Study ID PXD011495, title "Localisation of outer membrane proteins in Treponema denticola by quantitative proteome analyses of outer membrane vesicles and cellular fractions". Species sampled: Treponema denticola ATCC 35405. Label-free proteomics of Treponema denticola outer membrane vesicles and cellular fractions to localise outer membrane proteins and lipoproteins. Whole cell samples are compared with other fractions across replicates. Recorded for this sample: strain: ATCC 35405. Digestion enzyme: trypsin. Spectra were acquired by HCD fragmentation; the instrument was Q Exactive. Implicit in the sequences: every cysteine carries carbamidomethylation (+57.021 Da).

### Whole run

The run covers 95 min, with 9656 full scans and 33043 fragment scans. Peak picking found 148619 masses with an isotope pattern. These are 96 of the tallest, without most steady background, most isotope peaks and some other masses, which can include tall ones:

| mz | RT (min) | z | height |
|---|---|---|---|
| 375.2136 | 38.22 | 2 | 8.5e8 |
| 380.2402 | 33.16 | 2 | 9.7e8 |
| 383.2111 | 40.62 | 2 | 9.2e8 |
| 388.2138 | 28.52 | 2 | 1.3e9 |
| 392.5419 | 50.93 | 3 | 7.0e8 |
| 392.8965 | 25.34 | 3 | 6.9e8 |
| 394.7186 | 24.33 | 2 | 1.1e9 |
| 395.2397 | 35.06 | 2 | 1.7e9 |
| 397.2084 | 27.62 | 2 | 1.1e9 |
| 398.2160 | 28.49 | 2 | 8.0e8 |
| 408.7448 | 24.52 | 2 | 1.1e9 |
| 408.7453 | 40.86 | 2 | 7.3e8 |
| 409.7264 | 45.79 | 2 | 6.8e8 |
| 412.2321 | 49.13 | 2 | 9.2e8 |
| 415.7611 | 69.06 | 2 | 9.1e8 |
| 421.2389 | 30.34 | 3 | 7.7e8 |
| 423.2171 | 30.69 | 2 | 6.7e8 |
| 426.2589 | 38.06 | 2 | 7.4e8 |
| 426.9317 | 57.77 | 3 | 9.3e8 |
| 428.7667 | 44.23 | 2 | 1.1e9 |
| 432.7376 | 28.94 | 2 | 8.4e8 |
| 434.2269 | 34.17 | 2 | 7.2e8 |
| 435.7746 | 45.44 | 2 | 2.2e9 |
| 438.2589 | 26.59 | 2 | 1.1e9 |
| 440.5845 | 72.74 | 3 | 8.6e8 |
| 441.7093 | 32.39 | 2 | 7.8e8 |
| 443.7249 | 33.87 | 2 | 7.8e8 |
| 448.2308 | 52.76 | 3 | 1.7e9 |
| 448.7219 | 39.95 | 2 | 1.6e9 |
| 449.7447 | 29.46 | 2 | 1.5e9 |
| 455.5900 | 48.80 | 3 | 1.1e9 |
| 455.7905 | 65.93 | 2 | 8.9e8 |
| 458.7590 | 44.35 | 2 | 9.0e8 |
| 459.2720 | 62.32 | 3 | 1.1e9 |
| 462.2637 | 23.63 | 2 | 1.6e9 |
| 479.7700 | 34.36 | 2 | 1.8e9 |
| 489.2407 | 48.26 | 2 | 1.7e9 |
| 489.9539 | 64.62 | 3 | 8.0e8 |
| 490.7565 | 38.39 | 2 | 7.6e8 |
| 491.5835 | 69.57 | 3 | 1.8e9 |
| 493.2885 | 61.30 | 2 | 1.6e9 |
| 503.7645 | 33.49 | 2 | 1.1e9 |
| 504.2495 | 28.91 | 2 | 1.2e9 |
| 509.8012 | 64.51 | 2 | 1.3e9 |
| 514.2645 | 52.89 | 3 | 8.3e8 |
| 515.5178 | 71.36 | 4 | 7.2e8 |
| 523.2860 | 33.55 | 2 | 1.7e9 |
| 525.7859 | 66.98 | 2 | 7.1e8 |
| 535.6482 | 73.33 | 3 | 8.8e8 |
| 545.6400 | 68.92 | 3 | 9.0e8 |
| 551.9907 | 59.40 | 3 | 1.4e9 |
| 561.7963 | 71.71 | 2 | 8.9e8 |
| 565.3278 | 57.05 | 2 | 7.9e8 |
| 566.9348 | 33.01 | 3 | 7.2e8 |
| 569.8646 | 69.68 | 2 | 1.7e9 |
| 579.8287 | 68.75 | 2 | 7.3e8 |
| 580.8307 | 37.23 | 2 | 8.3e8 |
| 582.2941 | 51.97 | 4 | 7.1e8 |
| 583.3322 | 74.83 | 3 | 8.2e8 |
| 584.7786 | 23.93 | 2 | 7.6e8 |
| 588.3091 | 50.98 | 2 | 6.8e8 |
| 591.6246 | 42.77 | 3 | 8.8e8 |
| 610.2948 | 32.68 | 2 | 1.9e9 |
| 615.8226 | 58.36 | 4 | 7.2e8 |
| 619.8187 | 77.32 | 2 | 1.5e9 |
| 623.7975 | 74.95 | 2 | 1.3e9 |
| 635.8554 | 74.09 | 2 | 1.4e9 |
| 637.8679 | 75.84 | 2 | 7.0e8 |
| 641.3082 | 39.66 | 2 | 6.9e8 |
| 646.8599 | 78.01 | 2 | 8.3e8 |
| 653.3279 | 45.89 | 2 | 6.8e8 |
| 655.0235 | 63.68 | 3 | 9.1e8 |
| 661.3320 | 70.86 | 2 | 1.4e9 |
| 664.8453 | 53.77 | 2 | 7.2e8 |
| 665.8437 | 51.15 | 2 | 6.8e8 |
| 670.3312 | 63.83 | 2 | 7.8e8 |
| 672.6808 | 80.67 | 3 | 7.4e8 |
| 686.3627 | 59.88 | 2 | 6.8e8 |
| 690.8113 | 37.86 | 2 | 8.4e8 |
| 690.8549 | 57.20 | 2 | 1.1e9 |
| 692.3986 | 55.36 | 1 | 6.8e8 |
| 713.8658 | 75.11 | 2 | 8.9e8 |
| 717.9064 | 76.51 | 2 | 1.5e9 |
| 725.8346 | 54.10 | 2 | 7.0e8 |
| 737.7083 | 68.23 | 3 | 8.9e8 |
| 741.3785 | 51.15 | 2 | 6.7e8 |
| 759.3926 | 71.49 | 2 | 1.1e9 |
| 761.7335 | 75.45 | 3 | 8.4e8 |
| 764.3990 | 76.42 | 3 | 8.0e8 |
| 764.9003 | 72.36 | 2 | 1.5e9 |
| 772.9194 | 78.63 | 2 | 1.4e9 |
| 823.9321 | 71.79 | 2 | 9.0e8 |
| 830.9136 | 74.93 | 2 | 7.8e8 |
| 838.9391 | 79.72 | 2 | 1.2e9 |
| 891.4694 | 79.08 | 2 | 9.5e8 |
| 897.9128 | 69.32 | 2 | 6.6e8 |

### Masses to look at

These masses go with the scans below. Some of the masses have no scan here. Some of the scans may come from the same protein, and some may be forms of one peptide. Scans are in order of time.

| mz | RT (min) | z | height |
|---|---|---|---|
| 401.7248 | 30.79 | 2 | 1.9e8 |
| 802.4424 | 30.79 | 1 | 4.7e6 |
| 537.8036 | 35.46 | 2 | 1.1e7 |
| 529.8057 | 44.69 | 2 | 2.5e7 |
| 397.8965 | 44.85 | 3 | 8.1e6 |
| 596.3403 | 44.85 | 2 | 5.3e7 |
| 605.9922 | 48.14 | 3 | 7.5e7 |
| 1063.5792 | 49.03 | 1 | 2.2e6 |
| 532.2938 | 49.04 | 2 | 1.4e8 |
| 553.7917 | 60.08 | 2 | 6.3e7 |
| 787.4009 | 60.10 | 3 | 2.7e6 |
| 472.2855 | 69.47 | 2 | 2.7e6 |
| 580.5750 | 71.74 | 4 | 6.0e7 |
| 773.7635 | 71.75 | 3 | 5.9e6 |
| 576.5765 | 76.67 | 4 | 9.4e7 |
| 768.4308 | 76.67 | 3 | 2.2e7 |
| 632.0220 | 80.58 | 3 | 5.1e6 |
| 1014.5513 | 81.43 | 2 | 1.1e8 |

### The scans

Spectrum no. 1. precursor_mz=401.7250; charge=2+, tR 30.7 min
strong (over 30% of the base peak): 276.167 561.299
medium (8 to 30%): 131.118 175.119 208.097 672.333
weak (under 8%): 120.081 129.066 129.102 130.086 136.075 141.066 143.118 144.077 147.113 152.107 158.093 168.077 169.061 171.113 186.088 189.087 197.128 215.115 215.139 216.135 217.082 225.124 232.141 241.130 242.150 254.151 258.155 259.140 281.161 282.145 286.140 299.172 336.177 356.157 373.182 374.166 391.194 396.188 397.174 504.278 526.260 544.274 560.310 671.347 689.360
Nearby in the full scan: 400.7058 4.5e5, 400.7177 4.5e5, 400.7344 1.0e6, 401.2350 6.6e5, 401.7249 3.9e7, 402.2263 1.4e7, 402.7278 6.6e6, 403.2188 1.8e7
Sequence: LQGLDTR (99%)
Assignments:
ion	m/z
GL-CO internal	143.118
y1-NH3	158.093
GL internal	171.113
y1	175.119
QG internal	186.088
DT-CO internal	189.087
DT internal	217.082
b2-NH3	225.124
b2	242.150
y2-H2O	258.155
y2-NH3	259.140
y2	276.167
b3-H2O	281.161
b3-NH3	282.145
GLD internal	286.140
b3	299.172
y6-H2O 2+	336.177
y3-H2O	373.182
y3-NH3	374.166
y3	391.194
y4	504.278
y5-NH3	544.274
y5	561.299
y6-H2O	671.347
y6-NH3	672.333
y6	689.360

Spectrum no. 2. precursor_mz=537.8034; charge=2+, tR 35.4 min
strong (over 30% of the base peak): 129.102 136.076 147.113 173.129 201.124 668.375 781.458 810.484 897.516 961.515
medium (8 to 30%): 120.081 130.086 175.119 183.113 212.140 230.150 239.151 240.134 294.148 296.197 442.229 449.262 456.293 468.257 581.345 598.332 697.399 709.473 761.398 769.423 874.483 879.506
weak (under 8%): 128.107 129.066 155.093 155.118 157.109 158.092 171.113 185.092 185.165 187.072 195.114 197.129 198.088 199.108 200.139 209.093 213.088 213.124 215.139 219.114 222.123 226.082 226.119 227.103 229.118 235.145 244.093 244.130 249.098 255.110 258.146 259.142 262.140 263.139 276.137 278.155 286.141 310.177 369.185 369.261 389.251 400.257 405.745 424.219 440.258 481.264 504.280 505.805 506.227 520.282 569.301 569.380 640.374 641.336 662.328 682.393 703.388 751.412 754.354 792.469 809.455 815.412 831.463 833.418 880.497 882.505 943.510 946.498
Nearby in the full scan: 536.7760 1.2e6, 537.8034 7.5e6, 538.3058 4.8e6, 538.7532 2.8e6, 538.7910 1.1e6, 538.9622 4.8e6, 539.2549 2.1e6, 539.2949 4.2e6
Sequence: ISLVRPDM[+15.9949]K (99%)
Assignments:
ion	m/z
y1-H2O	129.102
y1-NH3	130.086
y1	147.113
a2	173.129
b2-H2O	183.113
b2	201.124
y2-CH4SO	230.150
y2-H2O	276.137
y2	294.148
b3-H2O	296.197
LVR internal	369.261
y4-CH4SO	442.229
y8-CH4SO 2+	449.262
SLVR internal	456.293
VRPD internal	468.257
y8 2+	481.264
p-CH4SO 2+	505.805
y4	506.227
b5	569.380
y5-CH4SO	598.332
y5	662.328
y6-CH4SO	697.399
y6	761.398
b7	781.458
y7-CH4SO	810.484
y7	874.483
y8-CH4SO	897.516
y8-H2O	943.510
y8	961.515

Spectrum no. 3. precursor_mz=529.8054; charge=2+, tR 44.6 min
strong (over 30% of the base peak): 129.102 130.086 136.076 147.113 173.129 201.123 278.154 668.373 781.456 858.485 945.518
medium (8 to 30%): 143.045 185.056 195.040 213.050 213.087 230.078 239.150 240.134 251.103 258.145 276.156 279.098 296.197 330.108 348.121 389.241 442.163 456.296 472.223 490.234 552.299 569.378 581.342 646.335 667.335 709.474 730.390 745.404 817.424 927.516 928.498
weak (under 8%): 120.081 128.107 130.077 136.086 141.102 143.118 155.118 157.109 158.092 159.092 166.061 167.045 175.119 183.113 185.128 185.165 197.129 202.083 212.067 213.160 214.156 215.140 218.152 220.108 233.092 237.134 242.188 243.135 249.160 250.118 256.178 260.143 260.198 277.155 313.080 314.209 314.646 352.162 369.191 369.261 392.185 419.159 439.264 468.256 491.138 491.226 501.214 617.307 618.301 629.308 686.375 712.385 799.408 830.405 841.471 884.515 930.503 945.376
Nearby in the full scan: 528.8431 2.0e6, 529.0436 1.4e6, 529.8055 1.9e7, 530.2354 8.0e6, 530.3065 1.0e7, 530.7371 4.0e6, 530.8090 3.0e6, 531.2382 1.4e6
Against scan 2, this peptide measures about 16.00 Da lighter. Recurring here: scan 2's b2, b5, b7 and y1. Moved by the same mass: scan 2's y2 to 278.154, y4 to 490.234, y5 to 646.335, y6 to 745.404, y7 to 858.485.
Sequence: ISLVRPDMK (99%)
Assignments:
ion	m/z
y1-H2O	129.102
y1-NH3	130.086
y1	147.113
a2	173.129
b2-H2O	183.113
LV-CO internal	185.165
b2	201.123
PD internal	213.087
LV internal	213.160
VR internal	256.178
y2-H2O	260.143
y2	278.154
b3-H2O	296.197
b3	314.209
RPD internal	369.191
LVR internal	369.261
SLVR internal	456.296
VRPD internal	468.256
y4-H2O	472.223
y4	490.234
b5	569.378
y5-NH3	629.308
y5	646.335
y6	745.404
b7	781.456
y7	858.485
y8-H2O	927.516
y8-NH3	928.498
y8	945.518

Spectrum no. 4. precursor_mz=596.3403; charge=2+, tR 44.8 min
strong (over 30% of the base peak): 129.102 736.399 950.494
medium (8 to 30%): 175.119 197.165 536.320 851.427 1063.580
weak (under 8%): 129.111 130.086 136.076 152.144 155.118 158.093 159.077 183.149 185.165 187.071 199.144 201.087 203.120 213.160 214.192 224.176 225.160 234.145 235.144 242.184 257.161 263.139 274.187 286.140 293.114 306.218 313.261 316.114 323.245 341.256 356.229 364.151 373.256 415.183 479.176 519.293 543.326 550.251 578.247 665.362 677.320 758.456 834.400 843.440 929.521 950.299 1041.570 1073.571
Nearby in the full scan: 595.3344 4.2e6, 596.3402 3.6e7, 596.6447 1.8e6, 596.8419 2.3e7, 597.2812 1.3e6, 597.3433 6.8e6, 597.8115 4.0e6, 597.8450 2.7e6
Sequence: KIVDAEYVVR (99%)
Assignments:
ion	m/z
imm. Y	136.076
y1-NH3	158.093
DA-CO internal	159.077
y1	175.119
IV-CO internal	185.165
DA internal	187.071
VV internal	199.144
AE internal	201.087
IV internal	213.160
a2	214.192
b2-H2O	224.176
b2-NH3	225.160
YV-CO internal	235.144
b2	242.184
y2-NH3	257.161
YV internal	263.139
y2	274.187
VDA internal	286.140
EY internal	293.114
a3	313.261
DAE internal	316.114
b3-H2O	323.245
b3	341.256
y3-NH3	356.229
AEY internal	364.151
y3	373.256
VDAE internal	415.183
DAEY internal	479.176
y4-NH3	519.293
y4	536.320
y5	665.362
y6	736.399
y7-NH3	834.400
y7	851.427
y8	950.494
y9	1063.580

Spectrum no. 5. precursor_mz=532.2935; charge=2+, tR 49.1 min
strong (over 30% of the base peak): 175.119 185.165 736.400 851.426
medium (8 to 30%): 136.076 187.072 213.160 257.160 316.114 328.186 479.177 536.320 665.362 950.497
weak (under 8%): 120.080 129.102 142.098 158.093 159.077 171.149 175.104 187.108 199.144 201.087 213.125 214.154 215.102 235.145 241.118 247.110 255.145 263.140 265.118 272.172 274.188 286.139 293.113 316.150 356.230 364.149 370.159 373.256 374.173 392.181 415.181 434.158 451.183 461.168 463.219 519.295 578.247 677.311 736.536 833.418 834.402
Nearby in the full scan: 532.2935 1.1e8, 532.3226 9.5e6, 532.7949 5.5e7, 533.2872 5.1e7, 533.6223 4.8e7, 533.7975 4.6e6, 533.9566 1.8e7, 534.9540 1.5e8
Against scan 4, the neutral mass is about 128.09 Da lighter. Shared peaks include scan 4's y1, y2, y3, y4, y5, y6, y7 and y8. Moved by the same mass: that scan's b3 to 213.160 (b2 here).
Sequence: IVDAEYVVR (99%)
Assignments:
ion	m/z
imm. Y	136.076
y1-NH3	158.093
DA-CO internal	159.077
VV-CO internal	171.149
y1	175.119
a2	185.165
DA internal	187.072
VD-CO internal	187.108
VV internal	199.144
AE internal	201.087
b2	213.160
VD internal	215.102
YV-CO internal	235.145
y2-NH3	257.160
YV internal	263.140
EY-CO internal	265.118
y2	274.188
VDA internal	286.139
EY internal	293.113
DAE internal	316.114
b3	328.186
y3-NH3	356.230
AEY internal	364.149
y3	373.256
EYV-H2O internal	374.173
EYV internal	392.181
VDAE internal	415.181
AEYV internal	463.219
DAEY internal	479.177
y4-NH3	519.295
y4	536.320
y5	665.362
y6	736.400
y7-H2O	833.418
y7-NH3	834.402
y7	851.426
y8	950.497

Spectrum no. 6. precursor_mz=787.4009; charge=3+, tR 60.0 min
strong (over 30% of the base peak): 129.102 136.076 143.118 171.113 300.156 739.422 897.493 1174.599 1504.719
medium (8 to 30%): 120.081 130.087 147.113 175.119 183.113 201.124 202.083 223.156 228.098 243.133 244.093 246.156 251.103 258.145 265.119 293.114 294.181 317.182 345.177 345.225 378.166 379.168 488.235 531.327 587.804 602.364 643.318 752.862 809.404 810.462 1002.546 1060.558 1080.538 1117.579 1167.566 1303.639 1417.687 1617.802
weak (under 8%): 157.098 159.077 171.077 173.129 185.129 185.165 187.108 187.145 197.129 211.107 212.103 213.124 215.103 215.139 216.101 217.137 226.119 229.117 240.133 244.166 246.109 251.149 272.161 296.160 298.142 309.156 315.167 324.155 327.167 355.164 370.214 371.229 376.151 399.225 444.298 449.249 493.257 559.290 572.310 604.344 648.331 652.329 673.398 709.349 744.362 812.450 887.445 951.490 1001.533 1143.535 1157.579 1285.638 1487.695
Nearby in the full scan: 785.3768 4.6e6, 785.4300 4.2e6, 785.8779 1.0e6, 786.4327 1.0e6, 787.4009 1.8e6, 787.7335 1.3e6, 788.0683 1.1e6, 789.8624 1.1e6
Sequence: GIEVSTGVISNEGGYSAHASVVAR (99%)
Assignments:
ion	m/z
GV-CO internal	129.102
imm. Y	136.076
a2	143.118
GV internal	157.098
TG internal	159.077
b2	171.113
IS-CO internal	173.129
y1	175.119
IS-H2O internal	183.113
VS internal	187.108
IS internal	201.124
SN internal	202.083
EV-H2O internal	211.107
IE-CO internal	215.139
NE-CO internal	216.101
STG-H2O internal	228.098
EV internal	229.117
TGV-H2O internal	240.133
IE internal	243.133
NE internal	244.093
STG internal	246.109
y2	246.156
YS internal	251.103
TGV internal	258.145
a3	272.161
b3	300.156
ISN internal	315.167
VSTG internal	345.177
y3	345.225
y7 2+	370.214
a4	371.229
b4	399.225
y4	444.298
y9 2+	449.249
y5	531.327
y11 2+	559.290
y12 2+	587.804
y6	602.364
y13-H2O 2+	643.318
y13 2+	652.329
y14 2+	709.349
y7	739.422
y15 2+	752.862
y16 2+	809.404
y8	810.462
y18 2+	887.445
y9	897.493
y10	1060.558
y11	1117.579
y12-NH3	1157.579
y12	1174.599
y13-H2O	1285.638
y13	1303.639
y14	1417.687
y15-NH3	1487.695
y15	1504.719
y16	1617.802

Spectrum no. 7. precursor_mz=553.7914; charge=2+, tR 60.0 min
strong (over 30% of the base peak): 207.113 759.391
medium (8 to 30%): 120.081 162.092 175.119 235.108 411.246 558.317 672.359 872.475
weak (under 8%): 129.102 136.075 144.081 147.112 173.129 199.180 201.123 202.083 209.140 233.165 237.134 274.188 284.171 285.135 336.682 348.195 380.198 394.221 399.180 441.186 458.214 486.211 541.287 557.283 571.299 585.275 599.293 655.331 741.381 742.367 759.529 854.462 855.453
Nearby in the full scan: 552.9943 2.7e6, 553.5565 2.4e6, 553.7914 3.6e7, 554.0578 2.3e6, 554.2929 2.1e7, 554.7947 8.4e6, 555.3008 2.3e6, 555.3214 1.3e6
Sequence: SFLSNFHVR (99%)
Assignments:
ion	m/z
imm. F	120.081
LS-CO internal	173.129
y1	175.119
LS internal	201.123
SN internal	202.083
a2	207.113
HV-CO internal	209.140
b2	235.108
HV internal	237.134
y2	274.188
FH internal	285.135
y5 2+	336.682
b3	348.195
y6 2+	380.198
y3-NH3	394.221
NFH internal	399.180
y3	411.246
SNFH internal	486.211
y4-NH3	541.287
y4	558.317
y5-NH3	655.331
y5	672.359
y6-H2O	741.381
y6-NH3	742.367
y6	759.391
y7-H2O	854.462
y7-NH3	855.453
y7	872.475

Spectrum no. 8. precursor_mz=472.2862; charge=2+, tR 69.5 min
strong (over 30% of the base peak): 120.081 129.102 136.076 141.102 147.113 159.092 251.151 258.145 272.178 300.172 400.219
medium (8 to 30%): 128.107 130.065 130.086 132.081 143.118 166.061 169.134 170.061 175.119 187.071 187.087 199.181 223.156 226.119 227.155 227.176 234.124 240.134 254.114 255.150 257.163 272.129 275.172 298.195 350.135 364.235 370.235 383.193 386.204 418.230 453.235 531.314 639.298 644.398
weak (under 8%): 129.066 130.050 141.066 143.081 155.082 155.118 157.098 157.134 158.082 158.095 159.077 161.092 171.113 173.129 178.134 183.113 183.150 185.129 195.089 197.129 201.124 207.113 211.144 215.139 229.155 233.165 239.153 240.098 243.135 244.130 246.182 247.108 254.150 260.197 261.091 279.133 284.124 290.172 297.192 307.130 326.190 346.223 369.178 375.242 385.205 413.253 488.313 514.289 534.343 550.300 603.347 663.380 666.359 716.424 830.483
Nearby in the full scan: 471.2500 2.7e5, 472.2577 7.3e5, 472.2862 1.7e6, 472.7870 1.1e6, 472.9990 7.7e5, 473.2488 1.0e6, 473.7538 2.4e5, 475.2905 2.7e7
Sequence: LWLIE[+14.0157]QK (90%)
Assignments:
ion	m/z
y1-H2O	129.102
y1-NH3	130.086
y1	147.113
imm. W	159.092
y2-H2O	257.163
y2-NH3	258.145
a2	272.178
y2	275.172
b2	300.172
LIE[+14.0157] internal	370.235
y3-H2O	400.219
b3	413.253
y3	418.230
y4-NH3	514.289
y4	531.314
y5	644.398
y6	830.483

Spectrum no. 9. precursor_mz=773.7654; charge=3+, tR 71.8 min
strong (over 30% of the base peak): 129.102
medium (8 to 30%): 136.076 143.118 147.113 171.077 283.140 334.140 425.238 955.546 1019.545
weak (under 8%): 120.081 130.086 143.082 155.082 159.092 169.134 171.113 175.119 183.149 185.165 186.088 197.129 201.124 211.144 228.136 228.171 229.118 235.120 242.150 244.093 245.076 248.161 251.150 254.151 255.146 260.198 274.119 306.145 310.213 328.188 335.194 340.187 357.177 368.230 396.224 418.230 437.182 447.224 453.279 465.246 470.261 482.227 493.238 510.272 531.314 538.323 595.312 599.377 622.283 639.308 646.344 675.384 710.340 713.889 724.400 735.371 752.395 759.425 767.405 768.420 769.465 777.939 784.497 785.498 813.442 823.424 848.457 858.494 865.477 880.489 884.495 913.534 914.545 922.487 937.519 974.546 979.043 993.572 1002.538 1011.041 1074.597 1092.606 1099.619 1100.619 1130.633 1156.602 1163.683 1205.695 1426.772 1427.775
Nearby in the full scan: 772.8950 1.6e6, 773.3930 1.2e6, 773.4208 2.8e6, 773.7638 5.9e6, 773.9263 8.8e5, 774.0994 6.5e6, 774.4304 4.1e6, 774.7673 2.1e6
Sequence: AVKPGQLNEILHPVIDIM[+15.9949]STK (99%)
Assignments:
ion	m/z
y1-H2O	129.102
y1-NH3	130.086
a2	143.118
y1	147.113
y3-H2O 2+	159.092
b2	171.113
y2	248.161
PGQ internal	283.140
PVI internal	310.213
VID internal	328.188
y3	335.194
LNE internal	357.177
b8-NH3 2+	396.224
y4-CH4SO	418.230
PVID internal	425.238
b5	453.279
LNEI internal	470.261
y4	482.227
y9 2+	510.272
y5-CH4SO	531.314
PVIDI internal	538.323
y5	595.312
PGQLNE internal	639.308
y6-CH4SO	646.344
y6	710.340
y7-CH4SO	759.425
y14 2+	813.442
y7	823.424
y8-CH4SO	858.494
y8	922.487
b9	937.519
y9-CH4SO	955.546
y18-CH4SO 2+	979.043
y18-NH3 2+	1002.538
y18 2+	1011.041
y9	1019.545
y10-CH4SO	1092.606
y10	1156.602
b11	1163.683
y11-CH4SO	1205.695

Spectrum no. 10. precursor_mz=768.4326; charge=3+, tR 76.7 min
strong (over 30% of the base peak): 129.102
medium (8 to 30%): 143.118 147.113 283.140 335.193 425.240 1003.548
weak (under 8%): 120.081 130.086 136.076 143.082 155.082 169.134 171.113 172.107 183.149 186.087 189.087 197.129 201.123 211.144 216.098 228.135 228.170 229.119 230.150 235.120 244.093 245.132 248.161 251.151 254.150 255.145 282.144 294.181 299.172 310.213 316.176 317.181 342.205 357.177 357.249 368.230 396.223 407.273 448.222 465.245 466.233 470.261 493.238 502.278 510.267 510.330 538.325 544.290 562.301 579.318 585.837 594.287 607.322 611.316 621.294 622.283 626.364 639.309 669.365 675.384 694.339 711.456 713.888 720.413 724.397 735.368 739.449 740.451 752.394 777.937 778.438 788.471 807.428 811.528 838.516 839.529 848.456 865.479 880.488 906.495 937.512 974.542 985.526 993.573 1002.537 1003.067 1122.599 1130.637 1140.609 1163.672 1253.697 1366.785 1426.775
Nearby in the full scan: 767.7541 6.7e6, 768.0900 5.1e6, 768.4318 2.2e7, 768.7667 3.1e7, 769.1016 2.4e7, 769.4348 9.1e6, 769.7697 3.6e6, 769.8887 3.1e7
Compared with scan 9, this peptide measures about 16.00 Da lighter. The peaks in common include that scan's b2, b9, b11, y1, y2 and y3. Moved by the same mass: scan 9's y4 to 466.233, y5 to 579.318, y6 to 694.339, y7 to 807.428, y8 to 906.495.
Sequence: AVKPGQLNEILHPVIDIMSTK (99%)
Assignments:
ion	m/z
y1-H2O	129.102
y1-NH3	130.086
a2	143.118
y1	147.113
b2	171.113
y2-H2O	230.150
y2	248.161
PGQ internal	283.140
GQL internal	299.172
PVI internal	310.213
y3-H2O	317.181
y3	335.193
IDI internal	342.205
LNE internal	357.177
b8-NH3 2+	396.223
PVID internal	425.240
y4-H2O	448.222
y4	466.233
LNEI internal	470.261
y9 2+	502.278
PGQLN internal	510.267
PVIDI internal	538.325
y5	579.318
PGQLNE internal	639.309
PVIDIM internal	669.365
y12-NH3 2+	675.384
y6	694.339
y7	807.428
y8	906.495
b9	937.512
y9	1003.548
y10-H2O	1122.599
y10	1140.609
b11	1163.672
y11	1253.697
y12	1366.785

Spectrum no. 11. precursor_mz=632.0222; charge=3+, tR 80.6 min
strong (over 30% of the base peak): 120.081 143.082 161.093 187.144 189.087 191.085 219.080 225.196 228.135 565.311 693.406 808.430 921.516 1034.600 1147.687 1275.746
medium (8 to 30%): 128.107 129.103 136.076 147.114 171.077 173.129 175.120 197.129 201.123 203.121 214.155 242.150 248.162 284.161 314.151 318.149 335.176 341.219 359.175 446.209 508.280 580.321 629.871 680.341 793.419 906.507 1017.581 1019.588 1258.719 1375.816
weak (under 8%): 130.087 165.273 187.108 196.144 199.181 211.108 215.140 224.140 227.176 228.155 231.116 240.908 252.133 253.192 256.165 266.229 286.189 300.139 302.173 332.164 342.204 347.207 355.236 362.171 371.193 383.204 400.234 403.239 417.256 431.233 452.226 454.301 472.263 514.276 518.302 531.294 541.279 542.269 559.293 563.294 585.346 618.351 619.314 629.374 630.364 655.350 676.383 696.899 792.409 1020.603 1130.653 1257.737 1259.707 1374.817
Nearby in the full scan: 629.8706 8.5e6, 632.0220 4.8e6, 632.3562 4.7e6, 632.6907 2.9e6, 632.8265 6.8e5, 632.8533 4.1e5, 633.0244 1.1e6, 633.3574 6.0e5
Sequence: STISMVQILLDLYNRK (99%)
Assignments:
ion	m/z
y1-H2O	129.103
y1-NH3	130.087
imm. Y	136.076
y1	147.114
a2	161.093
b2-H2O	171.077
IS-CO internal	173.129
TI-CO internal	187.144
b2	189.087
SM-CO internal	191.085
TI-H2O internal	197.129
IL-CO internal	199.181
IS internal	201.123
MV-CO internal	203.121
QI-CO internal	214.155
TI internal	215.140
SM internal	219.080
IL internal	227.176
VQ internal	228.135
MV internal	231.116
QI internal	242.150
b3-H2O	284.161
y2-NH3	286.189
SMV-H2O internal	300.139
b3	302.173
ISM-H2O internal	314.151
SMV internal	318.149
ISM internal	332.164
VQI internal	341.219
LLD internal	342.204
y5 2+	347.207
QIL internal	355.236
MVQ internal	359.175
b4-H2O	371.193
y3-NH3	400.234
y3	417.256
ISMV internal	431.233
SMVQ internal	446.209
VQIL internal	454.301
MVQI internal	472.263
y4-NH3	563.294
y4	580.321
b6	619.314
y10-H2O 2+	629.374
y5-NH3	676.383
y5	693.406
y6	808.430
y7	921.516
y8-NH3	1017.581
y8	1034.600
y9-NH3	1130.653
y9	1147.687
y10-H2O	1257.737
y10-NH3	1258.719
y10	1275.746
y11	1374.817
y11 isotope	1375.816

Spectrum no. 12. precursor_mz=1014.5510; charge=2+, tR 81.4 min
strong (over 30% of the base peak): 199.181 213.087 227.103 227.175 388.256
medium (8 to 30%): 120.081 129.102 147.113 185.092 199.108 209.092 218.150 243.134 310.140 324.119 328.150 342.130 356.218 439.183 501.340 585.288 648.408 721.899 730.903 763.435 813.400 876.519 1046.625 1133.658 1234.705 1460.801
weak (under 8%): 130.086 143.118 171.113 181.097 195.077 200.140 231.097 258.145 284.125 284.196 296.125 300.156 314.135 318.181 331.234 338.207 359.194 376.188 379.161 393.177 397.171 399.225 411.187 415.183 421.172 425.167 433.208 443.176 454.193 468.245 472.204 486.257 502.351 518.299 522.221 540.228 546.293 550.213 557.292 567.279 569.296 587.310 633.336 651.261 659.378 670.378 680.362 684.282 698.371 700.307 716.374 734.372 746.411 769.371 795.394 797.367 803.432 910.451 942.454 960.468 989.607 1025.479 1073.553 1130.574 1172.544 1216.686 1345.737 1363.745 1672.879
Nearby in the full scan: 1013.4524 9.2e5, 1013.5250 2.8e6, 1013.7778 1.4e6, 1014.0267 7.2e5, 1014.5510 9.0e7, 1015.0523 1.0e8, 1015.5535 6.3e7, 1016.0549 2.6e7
Sequence: LIEPDPETSGLLDFIGLAK (99%)
Assignments:
ion	m/z
imm. F	120.081
y1-H2O	129.102
y1-NH3	130.086
GL-CO internal	143.118
y1	147.113
GL internal	171.113
PD-CO internal	185.092
EP-CO internal	199.108
a2	199.181
y2-H2O	200.140
EP-H2O internal	209.092
PD internal	213.087
y2	218.150
EP internal	227.103
b2	227.175
ET internal	231.097
IE internal	243.134
SGL internal	258.145
GLL internal	284.196
PDP internal	310.140
FIG internal	318.181
EPD-H2O internal	324.119
PET internal	328.150
y3	331.234
b3-H2O	338.207
EPD internal	342.130
b3	356.218
TSGL internal	359.194
LDF internal	376.188
y4	388.256
GLLD internal	399.225
PETS internal	415.183
DFIG internal	433.208
EPDP internal	439.183
DPET internal	443.176
PETSG internal	472.204
y5	501.340
PDPET internal	540.228
PETSGL internal	585.288
y6	648.408
y14-H2O 2+	721.899
y14 2+	730.903
y7-NH3	746.411
y7	763.435
y8	876.519
y9	989.607
y10	1046.625
y11	1133.658
y12-H2O	1216.686
y12	1234.705
y13-H2O	1345.737
y13	1363.745
y14	1460.801
y16	1672.879

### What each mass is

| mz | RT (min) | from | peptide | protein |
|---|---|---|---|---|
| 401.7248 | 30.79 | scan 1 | LQGLDTR | Pyruvate, phosphate dikinase (Q73PF5) |
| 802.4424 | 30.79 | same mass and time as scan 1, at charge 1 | LQGLDTR | Pyruvate, phosphate dikinase (Q73PF5) |
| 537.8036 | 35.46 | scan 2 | ISLVRPDM[+15.9949]K | Pyruvate, phosphate dikinase (Q73PF5) |
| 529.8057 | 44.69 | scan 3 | ISLVRPDMK | Pyruvate, phosphate dikinase (Q73PF5) |
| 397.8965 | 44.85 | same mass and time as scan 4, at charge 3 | KIVDAEYVVR | Pyruvate, phosphate dikinase (Q73PF5) |
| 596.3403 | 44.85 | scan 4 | KIVDAEYVVR | Pyruvate, phosphate dikinase (Q73PF5) |
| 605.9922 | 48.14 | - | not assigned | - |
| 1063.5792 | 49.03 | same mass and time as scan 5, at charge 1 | IVDAEYVVR | Pyruvate, phosphate dikinase (Q73PF5) |
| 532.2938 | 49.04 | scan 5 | IVDAEYVVR | Pyruvate, phosphate dikinase (Q73PF5) |
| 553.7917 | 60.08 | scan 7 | SFLSNFHVR | Pyruvate, phosphate dikinase (Q73PF5) |
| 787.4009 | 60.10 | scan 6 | GIEVSTGVISNEGGYSAHASVVAR | Pyruvate, phosphate dikinase (Q73PF5) |
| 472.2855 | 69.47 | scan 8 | LWLIE[+14.0157]QK | Pyruvate, phosphate dikinase (Q73PF5) |
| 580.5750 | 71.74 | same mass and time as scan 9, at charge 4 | AVKPGQLNEILHPVIDIM[+15.9949]STK | Pyruvate, phosphate dikinase (Q73PF5) |
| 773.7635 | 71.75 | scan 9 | AVKPGQLNEILHPVIDIM[+15.9949]STK | Pyruvate, phosphate dikinase (Q73PF5) |
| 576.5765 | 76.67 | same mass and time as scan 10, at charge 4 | AVKPGQLNEILHPVIDIMSTK | Pyruvate, phosphate dikinase (Q73PF5) |
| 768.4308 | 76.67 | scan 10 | AVKPGQLNEILHPVIDIMSTK | Pyruvate, phosphate dikinase (Q73PF5) |
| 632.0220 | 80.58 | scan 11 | STISMVQILLDLYNRK | Pyruvate, phosphate dikinase (Q73PF5) |
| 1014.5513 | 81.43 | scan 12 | LIEPDPETSGLLDFIGLAK | Pyruvate, phosphate dikinase (Q73PF5) |

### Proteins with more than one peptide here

- Scans 1, 2, 3, 4, 5, 6, 7, 8, 9, 10, 11 and 12: 10 peptides of Pyruvate, phosphate dikinase (TDE_0844, Q73PF5). These scans cover residues 311-317, 323-368, 404-410, 425-448, 453-461 and 499-526 of its 935 residues.